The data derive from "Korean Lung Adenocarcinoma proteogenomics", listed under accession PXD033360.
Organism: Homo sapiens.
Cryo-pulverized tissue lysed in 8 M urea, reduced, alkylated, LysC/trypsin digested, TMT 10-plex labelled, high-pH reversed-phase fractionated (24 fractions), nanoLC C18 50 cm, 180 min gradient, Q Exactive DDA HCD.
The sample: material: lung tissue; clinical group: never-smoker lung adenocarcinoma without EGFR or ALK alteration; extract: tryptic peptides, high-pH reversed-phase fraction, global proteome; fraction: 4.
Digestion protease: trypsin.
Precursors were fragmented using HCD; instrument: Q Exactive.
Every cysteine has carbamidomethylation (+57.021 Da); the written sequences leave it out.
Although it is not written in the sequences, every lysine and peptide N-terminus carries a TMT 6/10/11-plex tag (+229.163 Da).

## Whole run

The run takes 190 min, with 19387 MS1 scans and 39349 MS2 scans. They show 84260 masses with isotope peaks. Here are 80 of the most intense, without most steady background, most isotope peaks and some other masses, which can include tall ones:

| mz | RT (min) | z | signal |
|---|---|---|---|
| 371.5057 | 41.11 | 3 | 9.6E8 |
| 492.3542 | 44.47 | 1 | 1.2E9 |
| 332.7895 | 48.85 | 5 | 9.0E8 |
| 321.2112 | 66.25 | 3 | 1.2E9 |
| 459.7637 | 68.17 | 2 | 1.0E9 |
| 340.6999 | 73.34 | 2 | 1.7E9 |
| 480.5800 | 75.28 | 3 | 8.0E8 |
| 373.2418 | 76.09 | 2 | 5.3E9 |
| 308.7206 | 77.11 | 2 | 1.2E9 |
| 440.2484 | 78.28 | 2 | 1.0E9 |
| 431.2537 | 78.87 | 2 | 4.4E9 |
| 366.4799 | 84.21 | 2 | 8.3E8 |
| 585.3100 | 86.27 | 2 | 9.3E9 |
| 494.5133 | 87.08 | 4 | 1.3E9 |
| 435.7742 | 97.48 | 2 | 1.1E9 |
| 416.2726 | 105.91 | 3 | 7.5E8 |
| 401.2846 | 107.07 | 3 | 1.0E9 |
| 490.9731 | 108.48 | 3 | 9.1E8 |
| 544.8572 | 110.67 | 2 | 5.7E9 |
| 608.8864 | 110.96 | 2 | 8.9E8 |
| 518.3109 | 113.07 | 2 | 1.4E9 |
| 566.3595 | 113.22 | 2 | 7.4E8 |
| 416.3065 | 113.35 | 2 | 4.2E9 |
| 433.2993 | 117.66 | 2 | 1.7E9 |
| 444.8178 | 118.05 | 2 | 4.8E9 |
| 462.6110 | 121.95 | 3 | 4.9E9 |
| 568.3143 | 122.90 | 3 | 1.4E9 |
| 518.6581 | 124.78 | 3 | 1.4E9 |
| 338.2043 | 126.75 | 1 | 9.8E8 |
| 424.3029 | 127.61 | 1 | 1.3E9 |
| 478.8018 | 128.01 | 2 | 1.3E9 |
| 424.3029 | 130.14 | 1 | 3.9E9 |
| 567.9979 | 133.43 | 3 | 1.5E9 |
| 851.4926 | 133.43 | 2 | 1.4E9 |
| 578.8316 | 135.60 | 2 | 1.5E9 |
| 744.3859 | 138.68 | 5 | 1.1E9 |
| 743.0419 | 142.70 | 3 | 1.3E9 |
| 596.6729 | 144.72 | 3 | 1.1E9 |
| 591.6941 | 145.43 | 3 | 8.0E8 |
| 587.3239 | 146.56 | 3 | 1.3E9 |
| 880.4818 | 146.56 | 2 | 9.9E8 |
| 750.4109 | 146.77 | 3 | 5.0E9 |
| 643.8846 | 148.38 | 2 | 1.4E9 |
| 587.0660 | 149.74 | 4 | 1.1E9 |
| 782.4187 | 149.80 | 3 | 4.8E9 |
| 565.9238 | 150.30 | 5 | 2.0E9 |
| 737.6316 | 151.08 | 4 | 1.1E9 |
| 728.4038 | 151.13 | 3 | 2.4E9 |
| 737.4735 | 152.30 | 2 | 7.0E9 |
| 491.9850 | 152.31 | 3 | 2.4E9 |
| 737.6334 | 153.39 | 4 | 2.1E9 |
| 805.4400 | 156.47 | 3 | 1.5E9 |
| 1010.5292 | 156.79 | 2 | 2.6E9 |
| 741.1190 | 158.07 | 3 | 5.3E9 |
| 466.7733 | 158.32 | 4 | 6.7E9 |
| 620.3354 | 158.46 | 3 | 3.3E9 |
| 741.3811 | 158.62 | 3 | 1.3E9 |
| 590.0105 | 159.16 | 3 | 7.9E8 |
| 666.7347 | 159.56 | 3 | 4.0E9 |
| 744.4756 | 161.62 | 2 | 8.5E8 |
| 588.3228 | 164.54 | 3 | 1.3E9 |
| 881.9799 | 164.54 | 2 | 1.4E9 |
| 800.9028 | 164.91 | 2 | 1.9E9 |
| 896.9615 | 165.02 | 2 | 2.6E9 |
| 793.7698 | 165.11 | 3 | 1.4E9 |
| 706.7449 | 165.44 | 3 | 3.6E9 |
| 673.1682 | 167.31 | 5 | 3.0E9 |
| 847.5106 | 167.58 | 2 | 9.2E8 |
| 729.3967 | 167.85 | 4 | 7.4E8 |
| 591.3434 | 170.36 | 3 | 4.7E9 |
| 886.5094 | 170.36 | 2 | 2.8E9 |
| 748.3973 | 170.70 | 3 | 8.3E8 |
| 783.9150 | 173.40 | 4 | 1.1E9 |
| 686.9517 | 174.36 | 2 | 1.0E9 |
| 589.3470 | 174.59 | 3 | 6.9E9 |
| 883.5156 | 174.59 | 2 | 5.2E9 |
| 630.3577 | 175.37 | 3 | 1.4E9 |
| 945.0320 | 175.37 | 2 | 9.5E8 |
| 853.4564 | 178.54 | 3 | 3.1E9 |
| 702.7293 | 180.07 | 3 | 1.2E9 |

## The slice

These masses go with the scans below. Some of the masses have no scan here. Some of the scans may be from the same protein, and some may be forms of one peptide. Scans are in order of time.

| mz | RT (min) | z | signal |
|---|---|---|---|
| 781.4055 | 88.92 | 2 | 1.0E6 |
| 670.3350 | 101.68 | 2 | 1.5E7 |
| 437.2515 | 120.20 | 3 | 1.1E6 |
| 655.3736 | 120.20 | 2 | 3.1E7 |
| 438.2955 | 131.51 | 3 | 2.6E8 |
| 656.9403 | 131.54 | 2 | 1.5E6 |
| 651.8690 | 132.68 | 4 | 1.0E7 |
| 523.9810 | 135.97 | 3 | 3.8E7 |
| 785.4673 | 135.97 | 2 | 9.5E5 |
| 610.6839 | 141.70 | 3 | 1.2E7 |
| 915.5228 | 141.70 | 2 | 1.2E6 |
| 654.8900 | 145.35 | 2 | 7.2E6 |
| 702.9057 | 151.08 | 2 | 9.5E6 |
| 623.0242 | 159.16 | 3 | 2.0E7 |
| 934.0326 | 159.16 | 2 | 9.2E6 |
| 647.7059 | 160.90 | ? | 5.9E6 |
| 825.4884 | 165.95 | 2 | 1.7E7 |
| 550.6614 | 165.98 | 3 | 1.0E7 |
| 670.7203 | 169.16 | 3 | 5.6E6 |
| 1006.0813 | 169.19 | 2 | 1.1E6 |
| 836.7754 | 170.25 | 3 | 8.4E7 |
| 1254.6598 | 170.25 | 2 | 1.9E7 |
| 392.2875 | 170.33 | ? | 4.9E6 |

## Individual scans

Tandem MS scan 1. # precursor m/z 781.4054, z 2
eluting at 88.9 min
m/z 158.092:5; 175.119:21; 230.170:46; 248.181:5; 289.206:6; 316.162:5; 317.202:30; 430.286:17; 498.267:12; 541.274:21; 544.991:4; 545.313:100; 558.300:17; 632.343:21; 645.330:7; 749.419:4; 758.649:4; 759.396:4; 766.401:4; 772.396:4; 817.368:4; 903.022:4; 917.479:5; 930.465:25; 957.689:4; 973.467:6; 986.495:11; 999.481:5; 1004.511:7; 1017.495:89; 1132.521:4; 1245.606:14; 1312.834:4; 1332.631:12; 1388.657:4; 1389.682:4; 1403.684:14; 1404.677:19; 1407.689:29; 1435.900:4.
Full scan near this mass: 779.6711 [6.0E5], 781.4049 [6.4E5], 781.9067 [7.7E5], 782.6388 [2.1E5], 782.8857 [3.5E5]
Leading candidate: SLDSPTSSPGAGTR [almost certain, 99%]
Protein: GEM-interacting protein (GMIP, Q9P107)
Annotation: 545.31 -> b3+ | 1017.50 -> y11+ | 230.17 -> whole tag | 317.20 -> b1+ | 930.47 -> y10+ | 541.27 -> y6-NH3+ | 632.34 -> b4+ | 175.12 -> y1+ | 558.30 -> y6+ | 430.29 -> b2+ | 1245.61 -> y13+ | 986.50 -> b8-H2O+ | 645.33 -> y7+ | 1004.51 -> b8+ | 289.21 -> a1+ | 316.16 -> y3-NH3+ | 917.48 -> b7+ | 999.48 -> y11-H2O+ | 158.09 -> y1-NH3+ | 772.40 -> p-H2O++ | 1132.52 -> y12+

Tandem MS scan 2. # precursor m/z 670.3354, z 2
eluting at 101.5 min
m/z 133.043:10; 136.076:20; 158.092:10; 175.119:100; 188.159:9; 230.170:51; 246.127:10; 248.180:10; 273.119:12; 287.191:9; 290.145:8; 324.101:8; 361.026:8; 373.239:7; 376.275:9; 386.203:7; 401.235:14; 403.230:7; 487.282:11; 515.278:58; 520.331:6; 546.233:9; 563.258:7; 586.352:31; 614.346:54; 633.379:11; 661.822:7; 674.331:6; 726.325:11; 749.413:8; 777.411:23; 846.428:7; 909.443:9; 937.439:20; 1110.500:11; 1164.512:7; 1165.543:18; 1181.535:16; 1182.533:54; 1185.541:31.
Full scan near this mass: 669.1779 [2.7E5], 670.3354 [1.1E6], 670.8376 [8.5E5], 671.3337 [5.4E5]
Leading candidate: GNNVYCLDR [almost certain, 99%]
Protein: Coatomer subunit alpha (COPA, P53621)
Annotation: 175.12 -> y1+ | 515.28 -> b3+ | 614.35 -> b4+ | 230.17 -> whole tag | 586.35 -> a4+ | 777.41 -> b5+ | 136.08 -> Y immonium | 937.44 -> b6+ | 1165.54 -> b8+ | 401.24 -> b2+ | 273.12 -> y2-NH3+ | 487.28 -> a3+ | 726.33 -> y5+ | 158.09 -> y1-NH3+ | 133.04 -> C(cam) immonium | 546.23 -> y4-NH3+ | 287.19 -> b1+ | 909.44 -> a6+ | 324.10 -> YC internal | 749.41 -> a5+ | 290.15 -> y2+ | 386.20 -> y3-NH3+ | 563.26 -> y4+ | 373.24 -> a2+ | 403.23 -> y3+ | 661.82 -> p-NH3++

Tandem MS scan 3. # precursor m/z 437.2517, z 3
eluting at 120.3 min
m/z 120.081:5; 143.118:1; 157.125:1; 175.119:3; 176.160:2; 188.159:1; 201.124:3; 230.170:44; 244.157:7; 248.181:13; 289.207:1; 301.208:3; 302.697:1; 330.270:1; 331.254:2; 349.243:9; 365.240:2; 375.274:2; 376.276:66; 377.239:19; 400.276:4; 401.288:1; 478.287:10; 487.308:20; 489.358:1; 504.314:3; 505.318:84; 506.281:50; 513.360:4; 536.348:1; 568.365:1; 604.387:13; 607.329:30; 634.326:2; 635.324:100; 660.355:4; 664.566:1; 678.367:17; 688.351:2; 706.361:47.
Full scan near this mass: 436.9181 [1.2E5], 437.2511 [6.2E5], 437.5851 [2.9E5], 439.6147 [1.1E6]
Leading candidate: FEEAVEK [almost certain, 99%]
Protein: Coatomer subunit alpha (COPA, P53621)
Annotation: 635.32 -> b3+ | 505.32 -> y2+ | 376.28 -> y1+ | 506.28 -> b2+ | 706.36 -> b4+ | 230.17 -> whole tag | 607.33 -> a3+ | 487.31 -> y2-H2O+ | 377.24 -> b1+ | 678.37 -> a4+ | 604.39 -> y3+ | 478.29 -> a2+ | 349.24 -> a1+ | 244.16 -> y2-H2O++ | 120.08 -> F immonium | 688.35 -> b4-H2O+ | 302.70 -> y3++

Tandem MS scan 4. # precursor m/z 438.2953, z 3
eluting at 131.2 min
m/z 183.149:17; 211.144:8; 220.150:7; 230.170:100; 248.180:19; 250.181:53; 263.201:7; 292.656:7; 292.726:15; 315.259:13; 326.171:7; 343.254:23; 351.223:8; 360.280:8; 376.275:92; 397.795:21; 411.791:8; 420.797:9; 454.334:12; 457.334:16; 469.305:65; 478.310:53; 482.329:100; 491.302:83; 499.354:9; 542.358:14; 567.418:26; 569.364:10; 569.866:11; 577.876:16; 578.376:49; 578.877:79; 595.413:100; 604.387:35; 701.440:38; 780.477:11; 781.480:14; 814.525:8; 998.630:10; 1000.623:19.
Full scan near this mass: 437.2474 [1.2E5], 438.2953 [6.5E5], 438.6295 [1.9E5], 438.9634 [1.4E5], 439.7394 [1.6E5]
Leading candidate: LRLPLDK [almost certain, 99%]
Protein: Plectin (PLEC, Q15149)
Annotation: 595.41 -> b3-NH3+ | 230.17 -> whole tag | 482.33 -> b2-NH3+ | 376.28 -> y1+ | 491.30 -> y2+ | 469.31 -> b6++ | 250.18 -> b2++ | 701.44 -> y4+ | 604.39 -> y3+ | 343.25 -> b1+ | 183.15 -> LP-CO internal | 315.26 -> a1+ | 499.35 -> b2+ | 814.53 -> y5+ | 351.22 -> y4++ | 211.14 -> LP internal | 411.79 -> b5++ | 326.17 -> PLD internal

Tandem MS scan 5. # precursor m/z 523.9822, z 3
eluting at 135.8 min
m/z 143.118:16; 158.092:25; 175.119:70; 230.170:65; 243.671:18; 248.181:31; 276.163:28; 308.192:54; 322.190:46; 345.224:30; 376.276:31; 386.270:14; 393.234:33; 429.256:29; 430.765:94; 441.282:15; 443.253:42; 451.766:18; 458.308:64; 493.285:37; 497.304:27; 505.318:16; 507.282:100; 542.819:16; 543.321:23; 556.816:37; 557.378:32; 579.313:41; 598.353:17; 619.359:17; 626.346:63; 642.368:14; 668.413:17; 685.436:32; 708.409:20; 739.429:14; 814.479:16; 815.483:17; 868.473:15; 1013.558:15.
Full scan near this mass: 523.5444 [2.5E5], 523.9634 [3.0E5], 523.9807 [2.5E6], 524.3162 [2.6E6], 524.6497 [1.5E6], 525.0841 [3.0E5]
Leading candidate: RQELEQVLGIR [almost certain, 99%]
Protein: SWI/SNF-related matrix-associated actin-dependent regulator of chromatin subfamily D member 2 (SMARCD2, Q92925)
Annotation: 507.28 -> b6++ | 175.12 -> y1+ | 230.17 -> whole tag | 458.31 -> y4+ | 626.35 -> b3-NH3+ | 322.19 -> b3++ | 443.25 -> b5++ | 556.82 -> b7++ | 557.38 -> y5+ | 685.44 -> y6+ | 345.22 -> y3+ | 497.30 -> b2-NH3+ | 158.09 -> y1-NH3+ | 668.41 -> y6-NH3+ | 814.48 -> y7+ | 868.47 -> b5-NH3+ | 1013.56 -> b6+ | 441.28 -> y4-NH3+ | 739.43 -> b4-NH3+ | 386.27 -> b1+

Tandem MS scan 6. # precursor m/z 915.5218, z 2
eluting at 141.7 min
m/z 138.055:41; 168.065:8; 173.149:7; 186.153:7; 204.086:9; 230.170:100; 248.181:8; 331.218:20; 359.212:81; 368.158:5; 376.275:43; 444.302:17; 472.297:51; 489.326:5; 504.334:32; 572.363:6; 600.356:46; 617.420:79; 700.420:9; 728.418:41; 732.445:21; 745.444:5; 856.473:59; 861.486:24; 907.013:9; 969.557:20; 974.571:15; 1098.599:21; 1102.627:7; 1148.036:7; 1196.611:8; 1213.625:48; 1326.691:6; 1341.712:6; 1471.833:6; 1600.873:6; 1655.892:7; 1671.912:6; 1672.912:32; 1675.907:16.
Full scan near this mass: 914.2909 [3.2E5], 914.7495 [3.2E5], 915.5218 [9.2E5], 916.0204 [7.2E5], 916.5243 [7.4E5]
Leading candidate: ELQQQIEDLQK [almost certain, 99%]
Protein: Protein Hook homolog 1 (HOOK1, Q9UJC3)
Annotation: 230.17 -> whole tag | 359.21 -> b1+ | 617.42 -> y3+ | 856.47 -> b5+ | 472.30 -> b2+ | 1213.63 -> b8+ | 600.36 -> b3+ | 376.28 -> y1+ | 728.42 -> b4+ | 504.33 -> y2+ | 861.49 -> y5+ | 1098.60 -> b7+ | 732.45 -> y4+ | 331.22 -> a1+ | 969.56 -> b6+ | 444.30 -> a2+ | 974.57 -> y6+ | 700.42 -> a4+ | 907.01 -> p-NH3++ | 1102.63 -> y7+ | 1471.83 -> y10+ | 572.36 -> a3+ | 1341.71 -> y9-NH3+

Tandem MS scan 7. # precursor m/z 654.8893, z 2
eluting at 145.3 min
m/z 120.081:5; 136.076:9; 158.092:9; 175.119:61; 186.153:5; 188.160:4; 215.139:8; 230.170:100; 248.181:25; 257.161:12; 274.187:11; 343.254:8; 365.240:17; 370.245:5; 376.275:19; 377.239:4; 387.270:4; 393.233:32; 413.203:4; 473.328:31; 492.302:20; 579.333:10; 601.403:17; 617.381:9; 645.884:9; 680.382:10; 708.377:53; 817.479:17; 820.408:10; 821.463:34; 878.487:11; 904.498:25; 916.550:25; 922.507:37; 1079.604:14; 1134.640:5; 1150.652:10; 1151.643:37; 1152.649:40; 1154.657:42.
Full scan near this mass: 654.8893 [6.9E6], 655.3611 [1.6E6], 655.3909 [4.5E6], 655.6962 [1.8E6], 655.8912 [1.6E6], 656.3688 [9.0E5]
Leading candidate: YVSELTLVR [almost certain, 99%]
Protein: Platelet-derived growth factor receptor beta (PDGFRB, P09619)
Annotation: 230.17 -> whole tag | 175.12 -> y1+ | 708.38 -> b4+ | 922.51 -> b6+ | 821.46 -> b5+ | 393.23 -> b1+ | 904.50 -> b6-H2O+ | 916.55 -> y8+ | 492.30 -> b2+ | 817.48 -> y7+ | 601.40 -> y5+ | 365.24 -> a1+ | 257.16 -> y2-NH3+ | 274.19 -> y2+ | 680.38 -> a4+ | 579.33 -> b3+ | 136.08 -> Y immonium | 645.88 -> p-H2O++ | 158.09 -> y1-NH3+ | 215.14 -> LT internal | 370.25 -> y3-NH3+ | 387.27 -> y3+

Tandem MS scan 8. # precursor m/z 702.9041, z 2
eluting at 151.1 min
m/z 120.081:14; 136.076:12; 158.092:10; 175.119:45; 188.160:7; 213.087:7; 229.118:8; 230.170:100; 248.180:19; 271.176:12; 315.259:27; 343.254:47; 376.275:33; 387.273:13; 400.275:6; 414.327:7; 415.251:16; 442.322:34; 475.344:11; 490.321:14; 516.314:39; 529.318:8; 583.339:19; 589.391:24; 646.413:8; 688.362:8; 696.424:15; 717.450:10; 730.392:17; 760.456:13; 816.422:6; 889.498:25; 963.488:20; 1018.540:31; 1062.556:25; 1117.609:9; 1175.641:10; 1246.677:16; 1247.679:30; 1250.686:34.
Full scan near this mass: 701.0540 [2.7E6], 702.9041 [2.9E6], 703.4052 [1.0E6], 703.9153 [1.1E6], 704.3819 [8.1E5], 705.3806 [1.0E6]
Leading candidate: LVFQGDEVLR [almost certain, 99%]
Protein: GEM-interacting protein (GMIP, Q9P107)
Annotation: 230.17 -> whole tag | 343.25 -> b1+ | 175.12 -> y1+ | 516.31 -> y4+ | 442.32 -> b2+ | 1018.54 -> b7+ | 315.26 -> a1+ | 889.50 -> b6+ | 1062.56 -> y9+ | 589.39 -> b3+ | 963.49 -> y8+ | 120.08 -> F immonium | 387.27 -> y3+ | 271.18 -> y2-NH3+ | 158.09 -> y1-NH3+ | 717.45 -> b4+ | 1117.61 -> b8+ | 688.36 -> y6+ | 229.12 -> EV internal | 414.33 -> a2+ | 816.42 -> y7+

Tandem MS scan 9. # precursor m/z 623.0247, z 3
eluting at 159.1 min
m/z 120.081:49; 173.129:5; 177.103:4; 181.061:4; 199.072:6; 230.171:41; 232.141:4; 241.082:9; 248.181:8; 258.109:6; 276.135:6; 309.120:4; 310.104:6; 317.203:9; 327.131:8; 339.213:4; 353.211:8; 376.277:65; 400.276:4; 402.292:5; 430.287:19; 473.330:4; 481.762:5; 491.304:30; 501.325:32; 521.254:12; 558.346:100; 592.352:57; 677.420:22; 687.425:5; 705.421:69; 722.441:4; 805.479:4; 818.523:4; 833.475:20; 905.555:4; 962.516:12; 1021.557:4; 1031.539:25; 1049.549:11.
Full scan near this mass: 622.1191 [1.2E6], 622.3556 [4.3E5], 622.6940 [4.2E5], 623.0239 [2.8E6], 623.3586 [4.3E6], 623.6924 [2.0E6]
Leading candidate: SLAGFQESILTDK [almost certain, 99%]
Protein: Conserved oligomeric Golgi complex subunit 7 (COG7, P83436)
Annotation: 558.35 -> b4+ | 705.42 -> b5+ | 376.28 -> y1+ | 592.35 -> y3+ | 120.08 -> F immonium | 230.17 -> whole tag | 501.33 -> b3+ | 491.30 -> y2+ | 1031.54 -> b8-H2O+ | 677.42 -> a5+ | 833.48 -> b6+ | 430.29 -> b2+ | 962.52 -> b7+ | 1049.55 -> b8+ | 317.20 -> b1+ | 276.14 -> FQ internal | 258.11 -> QE internal | 687.43 -> y4-H2O+ | 402.29 -> a2+ | 805.48 -> a6+ | 818.52 -> y5+ | 473.33 -> a3+ | 905.56 -> y6+ | 1021.56 -> a8+

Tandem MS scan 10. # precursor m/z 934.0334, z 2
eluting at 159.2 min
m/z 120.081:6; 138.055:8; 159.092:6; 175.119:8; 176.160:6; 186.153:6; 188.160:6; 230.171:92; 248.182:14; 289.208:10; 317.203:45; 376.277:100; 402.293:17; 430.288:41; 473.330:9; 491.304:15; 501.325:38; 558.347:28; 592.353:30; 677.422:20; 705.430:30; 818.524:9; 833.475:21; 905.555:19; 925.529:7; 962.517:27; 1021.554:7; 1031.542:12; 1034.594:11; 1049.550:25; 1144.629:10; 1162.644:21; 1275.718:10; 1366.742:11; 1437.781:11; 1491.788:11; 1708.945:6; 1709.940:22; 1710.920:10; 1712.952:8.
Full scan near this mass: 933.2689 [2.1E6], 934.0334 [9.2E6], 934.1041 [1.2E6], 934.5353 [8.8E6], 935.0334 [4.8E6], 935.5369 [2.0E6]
Same neutral mass as scan 9, in a different charge state and at about the same time. Recurring here: that scan's b6+, b7+, b8+, y1+, y2+, y3+, y5+ and y6+.
Leading candidate: SLAGFQESILTDK [almost certain, 98%]
Protein: Conserved oligomeric Golgi complex subunit 7 (COG7, P83436)
Annotation: 376.28 -> y1+ | 230.17 -> whole tag | 317.20 -> b1+ | 430.29 -> b2+ | 501.33 -> b3+ | 705.43 -> y4+ | 592.35 -> y3+ | 558.35 -> b4+ | 962.52 -> b7+ | 1049.55 -> b8+ | 1162.64 -> b9+ | 833.48 -> b6+ | 905.56 -> y6+ | 402.29 -> a2+ | 491.30 -> y2+ | 1031.54 -> b8-H2O+ | 1491.79 -> b12+ | 1366.74 -> y10+ | 1034.59 -> y7+ | 1437.78 -> y11+ | 289.21 -> a1+ | 1275.72 -> b10+ | 1144.63 -> b9-H2O+ | 818.52 -> y5+ | 473.33 -> a3+ | 925.53 -> p-NH3++ | 1021.55 -> a8+ | 120.08 -> F immonium

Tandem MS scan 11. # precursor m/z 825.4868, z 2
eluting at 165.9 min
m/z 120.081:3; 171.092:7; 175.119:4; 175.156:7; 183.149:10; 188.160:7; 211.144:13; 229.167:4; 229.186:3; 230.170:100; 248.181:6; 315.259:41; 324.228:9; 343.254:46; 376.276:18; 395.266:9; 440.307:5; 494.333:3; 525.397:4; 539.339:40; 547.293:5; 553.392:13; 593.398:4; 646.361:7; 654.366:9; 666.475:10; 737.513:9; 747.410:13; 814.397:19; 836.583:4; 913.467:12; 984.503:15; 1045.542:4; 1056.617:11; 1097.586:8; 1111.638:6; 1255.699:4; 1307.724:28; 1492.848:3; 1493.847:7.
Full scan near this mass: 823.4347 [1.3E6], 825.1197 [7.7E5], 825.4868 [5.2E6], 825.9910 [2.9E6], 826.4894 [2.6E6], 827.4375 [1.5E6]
Leading candidate: LPLLAVCDYK [almost certain, 99%]
Protein: Plectin (PLEC, Q15149)
Annotation: 230.17 -> whole tag | 343.25 -> b1+ | 315.26 -> a1+ | 539.34 -> y2+ | 1307.72 -> y9+ | 814.40 -> y4+ | 376.28 -> y1+ | 984.50 -> y6+ | 211.14 -> PL internal | 553.39 -> b3+ | 913.47 -> y5+ | 183.15 -> PL-CO internal | 666.48 -> b4+ | 324.23 -> PLL internal | 737.51 -> b5+ | 654.37 -> y3+ | 395.27 -> PLLA internal | 1097.59 -> y7+ | 1111.64 -> b8+ | 440.31 -> b2+ | 525.40 -> a3+ | 836.58 -> b6+ | 494.33 -> PLLAV internal

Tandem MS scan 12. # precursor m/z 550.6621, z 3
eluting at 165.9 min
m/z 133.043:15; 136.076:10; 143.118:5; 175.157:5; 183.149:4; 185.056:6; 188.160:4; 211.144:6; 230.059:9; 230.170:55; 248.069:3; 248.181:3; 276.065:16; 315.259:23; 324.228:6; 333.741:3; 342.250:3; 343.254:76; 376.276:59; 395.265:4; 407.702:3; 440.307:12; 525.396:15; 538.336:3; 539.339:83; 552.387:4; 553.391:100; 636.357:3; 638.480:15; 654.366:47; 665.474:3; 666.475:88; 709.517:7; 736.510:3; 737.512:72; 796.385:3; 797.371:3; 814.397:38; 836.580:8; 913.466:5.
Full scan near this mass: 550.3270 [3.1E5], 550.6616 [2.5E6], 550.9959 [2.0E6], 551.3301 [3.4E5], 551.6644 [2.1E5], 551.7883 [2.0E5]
Same neutral mass as scan 11, at another charge and at about the same time. The peaks in common include scan 11's b4+, b5+, b6+, y1+, y2+, y3+, y4+ and y5+.
Leading candidate: LPLLAVCDYK [almost certain, 99%]
Protein: Plectin (PLEC, Q15149)
Annotation: 553.39 -> b3+ | 666.48 -> b4+ | 539.34 -> y2+ | 343.25 -> b1+ | 737.51 -> b5+ | 376.28 -> y1+ | 230.17 -> whole tag | 654.37 -> y3+ | 814.40 -> y4+ | 315.26 -> a1+ | 276.07 -> CD internal | 525.40 -> a3+ | 133.04 -> C(cam) immonium | 638.48 -> a4+ | 440.31 -> b2+ | 136.08 -> Y immonium | 836.58 -> b6+ | 709.52 -> a5+ | 211.14 -> PL internal | 324.23 -> PLL internal | 913.47 -> y5+ | 395.27 -> PLLA internal | 183.15 -> PL-CO internal | 796.39 -> y4-H2O+ | 248.07 -> CD-CO internal | 407.70 -> y4++ | 636.36 -> y3-H2O+ | 797.37 -> y4-NH3+

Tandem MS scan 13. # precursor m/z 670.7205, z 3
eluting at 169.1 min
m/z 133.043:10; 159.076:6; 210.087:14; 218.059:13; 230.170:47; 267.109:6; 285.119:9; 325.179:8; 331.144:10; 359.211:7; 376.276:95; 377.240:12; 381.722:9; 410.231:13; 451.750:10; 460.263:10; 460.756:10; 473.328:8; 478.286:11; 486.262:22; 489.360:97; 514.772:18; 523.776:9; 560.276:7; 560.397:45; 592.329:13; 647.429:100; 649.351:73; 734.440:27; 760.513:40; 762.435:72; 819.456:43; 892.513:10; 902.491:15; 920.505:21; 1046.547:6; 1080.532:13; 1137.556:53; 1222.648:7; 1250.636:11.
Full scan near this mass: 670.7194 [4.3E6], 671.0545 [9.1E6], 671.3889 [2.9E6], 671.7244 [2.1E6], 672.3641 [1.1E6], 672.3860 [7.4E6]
Leading candidate: FTNGLGTCGLLSALK [almost certain, 99%]
Protein: Conserved oligomeric Golgi complex subunit 7 (COG7, P83436)
Annotation: 647.43 -> y4+ | 489.36 -> y2+ | 376.28 -> y1+ | 649.35 -> b4+ | 762.44 -> b5+ | 1137.56 -> b9+ | 230.17 -> whole tag | 560.40 -> y3+ | 819.46 -> b6+ | 760.51 -> y5+ | 734.44 -> a5+ | 920.51 -> b7+ | 902.49 -> b7-H2O+ | 592.33 -> b3+ | 1080.53 -> b8+ | 218.06 -> CG internal | 377.24 -> b1+ | 1250.64 -> b10+ | 478.29 -> b2+ | 331.14 -> CGL internal | 892.51 -> a7+ | 133.04 -> C(cam) immonium | 1222.65 -> a10+ | 159.08 -> GT internal

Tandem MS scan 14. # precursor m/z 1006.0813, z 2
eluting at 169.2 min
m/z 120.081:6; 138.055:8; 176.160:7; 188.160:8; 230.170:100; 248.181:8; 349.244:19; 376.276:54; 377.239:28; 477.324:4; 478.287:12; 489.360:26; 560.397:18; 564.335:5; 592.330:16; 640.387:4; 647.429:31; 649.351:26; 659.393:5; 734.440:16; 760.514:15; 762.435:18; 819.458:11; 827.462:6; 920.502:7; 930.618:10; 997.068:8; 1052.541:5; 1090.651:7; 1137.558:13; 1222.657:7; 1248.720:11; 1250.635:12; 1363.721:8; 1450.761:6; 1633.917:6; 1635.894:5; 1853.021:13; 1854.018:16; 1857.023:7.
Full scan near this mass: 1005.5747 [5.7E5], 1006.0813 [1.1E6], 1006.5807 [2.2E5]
Leading candidate: FTNGLGTCGLLSALK picked at isotope +1 [almost certain, 99%]
Protein: Conserved oligomeric Golgi complex subunit 7 (COG7, P83436)
Annotation: 230.17 -> whole tag | 376.28 -> y1+ | 647.43 -> y4+ | 377.24 -> b1+ | 649.35 -> b4+ | 489.36 -> y2+ | 349.24 -> a1+ | 560.40 -> y3+ | 762.44 -> b5+ | 734.44 -> a5+ | 592.33 -> b3+ | 760.51 -> y5+ | 1137.56 -> b9+ | 1250.64 -> b10+ | 478.29 -> b2+ | 819.46 -> b6+ | 1248.72 -> y10+ | 930.62 -> y7+ | 997.07 -> p-NH3++ | 1363.72 -> b11+ | 1090.65 -> y8+ | 920.50 -> b7+ | 120.08 -> F immonium | 1450.76 -> b12+ | 1633.92 -> y14+ | 564.34 -> a3+

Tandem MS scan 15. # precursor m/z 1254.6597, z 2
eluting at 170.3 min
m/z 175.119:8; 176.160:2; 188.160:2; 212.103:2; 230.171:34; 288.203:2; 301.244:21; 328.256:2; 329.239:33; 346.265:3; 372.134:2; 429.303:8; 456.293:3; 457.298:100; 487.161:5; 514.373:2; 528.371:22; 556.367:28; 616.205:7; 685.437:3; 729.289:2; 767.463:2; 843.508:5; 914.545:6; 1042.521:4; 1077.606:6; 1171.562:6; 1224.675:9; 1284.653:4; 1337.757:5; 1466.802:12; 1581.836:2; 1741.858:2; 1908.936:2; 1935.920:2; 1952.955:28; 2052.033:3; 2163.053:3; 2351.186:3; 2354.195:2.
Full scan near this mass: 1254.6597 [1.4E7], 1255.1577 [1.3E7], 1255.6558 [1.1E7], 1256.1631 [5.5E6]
Leading candidate: VQVPNCDEIFYAGTGNLLLR [almost certain, 99%]
Protein: Coatomer subunit alpha (COPA, P53621)
Annotation: 457.30 -> b2+ | 230.17 -> whole tag | 329.24 -> b1+ | 556.37 -> b3+ | 1952.96 -> y17+ | 528.37 -> a3+ | 301.24 -> a1+ | 1466.80 -> y13+ | 1224.68 -> y11+ | 429.30 -> a2+ | 175.12 -> y1+ | 616.21 -> PNCDE internal | 1077.61 -> y10+ | 1171.56 -> b8+ | 914.55 -> y9+ | 843.51 -> y8+ | 487.16 -> PNCD internal | 1337.76 -> y12+ | 1284.65 -> b9+ | 1042.52 -> b7+ | 2163.05 -> y19-NH3+ | 685.44 -> y6+ | 2052.03 -> y18+ | 1935.92 -> y17-NH3+ | 1581.84 -> y14+ | 212.10 -> PN internal | 767.46 -> b5+ | 729.29 -> PNCDEI internal | 1741.86 -> y15+ | 514.37 -> y4+ | 372.13 -> PNC internal | 288.20 -> y2+

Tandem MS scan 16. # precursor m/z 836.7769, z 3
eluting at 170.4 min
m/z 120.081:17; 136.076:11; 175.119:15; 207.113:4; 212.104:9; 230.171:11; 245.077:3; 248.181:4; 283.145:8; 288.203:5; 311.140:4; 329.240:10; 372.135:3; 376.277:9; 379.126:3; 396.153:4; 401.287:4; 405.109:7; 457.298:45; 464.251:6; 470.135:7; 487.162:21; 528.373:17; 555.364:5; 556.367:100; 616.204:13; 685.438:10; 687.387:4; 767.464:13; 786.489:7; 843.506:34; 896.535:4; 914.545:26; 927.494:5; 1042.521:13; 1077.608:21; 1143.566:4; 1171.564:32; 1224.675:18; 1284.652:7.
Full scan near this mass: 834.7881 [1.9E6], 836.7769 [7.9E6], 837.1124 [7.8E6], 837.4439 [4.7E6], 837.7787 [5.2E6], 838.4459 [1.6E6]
Same neutral mass as scan 15, at another charge and at about the same time. Shared peaks include scan 15's b9+, y1+, y2+, y6+, y8+, y9+, y10+ and y11+.
Leading candidate: VQVPNCDEIFYAGTGNLLLR [almost certain, 99%]
Protein: Coatomer subunit alpha (COPA, P53621)
Annotation: 556.37 -> b3+ | 457.30 -> b2+ | 843.51 -> y8+ | 1171.56 -> b8+ | 914.55 -> y9+ | 1077.61 -> y10+ | 487.16 -> PNCD internal | 1224.68 -> y11+ | 120.08 -> F immonium | 528.37 -> a3+ | 175.12 -> y1+ | 1042.52 -> b7+ | 767.46 -> b5+ | 616.20 -> PNCDE internal | 136.08 -> Y immonium | 230.17 -> whole tag | 685.44 -> y6+ | 329.24 -> b1+ | 212.10 -> PN internal | 283.15 -> FY-CO internal | 405.11 -> CDE internal | 786.49 -> y7+ | 1284.65 -> b9+ | 288.20 -> y2+ | 927.49 -> b6+ | 401.29 -> y3+ | 1143.57 -> a8+ | 896.54 -> y9-H2O+ | 311.14 -> FY internal | 372.14 -> PNC internal | 245.08 -> DE internal

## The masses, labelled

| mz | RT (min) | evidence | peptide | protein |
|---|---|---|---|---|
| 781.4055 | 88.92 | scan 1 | SLDSPTSSPGAGTR | GMIP |
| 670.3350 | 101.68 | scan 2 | GNNVYCLDR | COPA |
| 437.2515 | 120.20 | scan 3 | FEEAVEK | COPA |
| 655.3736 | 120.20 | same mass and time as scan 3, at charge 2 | FEEAVEK | COPA |
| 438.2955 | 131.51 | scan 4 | LRLPLDK | PLEC |
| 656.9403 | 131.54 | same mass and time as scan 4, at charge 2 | LRLPLDK | PLEC |
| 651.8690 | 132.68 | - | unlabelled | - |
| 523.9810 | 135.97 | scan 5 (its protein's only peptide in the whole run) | RQELEQVLGIR | SMARCD2 (rests on one peptide) |
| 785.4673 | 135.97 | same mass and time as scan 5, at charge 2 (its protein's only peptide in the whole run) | RQELEQVLGIR | SMARCD2 (rests on one peptide) |
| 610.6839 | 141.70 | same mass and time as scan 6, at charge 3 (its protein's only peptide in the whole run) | ELQQQIEDLQK | HOOK1 (rests on one peptide) |
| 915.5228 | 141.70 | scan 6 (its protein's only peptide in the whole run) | ELQQQIEDLQK | HOOK1 (rests on one peptide) |
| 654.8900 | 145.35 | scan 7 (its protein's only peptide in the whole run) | YVSELTLVR | PDGFRB (rests on one peptide) |
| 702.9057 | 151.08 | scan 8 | LVFQGDEVLR | GMIP |
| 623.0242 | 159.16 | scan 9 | SLAGFQESILTDK | COG7 |
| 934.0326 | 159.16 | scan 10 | SLAGFQESILTDK | COG7 |
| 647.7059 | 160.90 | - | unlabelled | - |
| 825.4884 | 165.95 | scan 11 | LPLLAVCDYK | PLEC |
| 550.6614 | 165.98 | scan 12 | LPLLAVCDYK | PLEC |
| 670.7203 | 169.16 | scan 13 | FTNGLGTCGLLSALK | COG7 |
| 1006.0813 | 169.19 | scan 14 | FTNGLGTCGLLSALK picked at isotope +1 | COG7 |
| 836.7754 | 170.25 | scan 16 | VQVPNCDEIFYAGTGNLLLR | COPA |
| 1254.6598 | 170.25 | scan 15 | VQVPNCDEIFYAGTGNLLLR | COPA |
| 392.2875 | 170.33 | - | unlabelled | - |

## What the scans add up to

- Scans 1 and 8: 2 peptides of GEM-interacting protein (GMIP, Q9P107). These scans cover residues 299-308 and 434-447 of its 970 residues.
- Scans 2, 3, 15 and 16: 3 peptides of Coatomer subunit alpha (COPA, P53621). These scans cover residues 448-467, 575-583 and 1022-1028 of its 1224 residues.
- Scans 4, 11 and 12: 2 peptides of Plectin (PLEC, Q15149). These scans cover residues 944-953 and 1144-1150 of its 4684 residues.
- Scans 9, 10, 13 and 14: 2 peptides of Conserved oligomeric Golgi complex subunit 7 (COG7, P83436). These scans cover residues 412-426 and 509-521 of its 770 residues.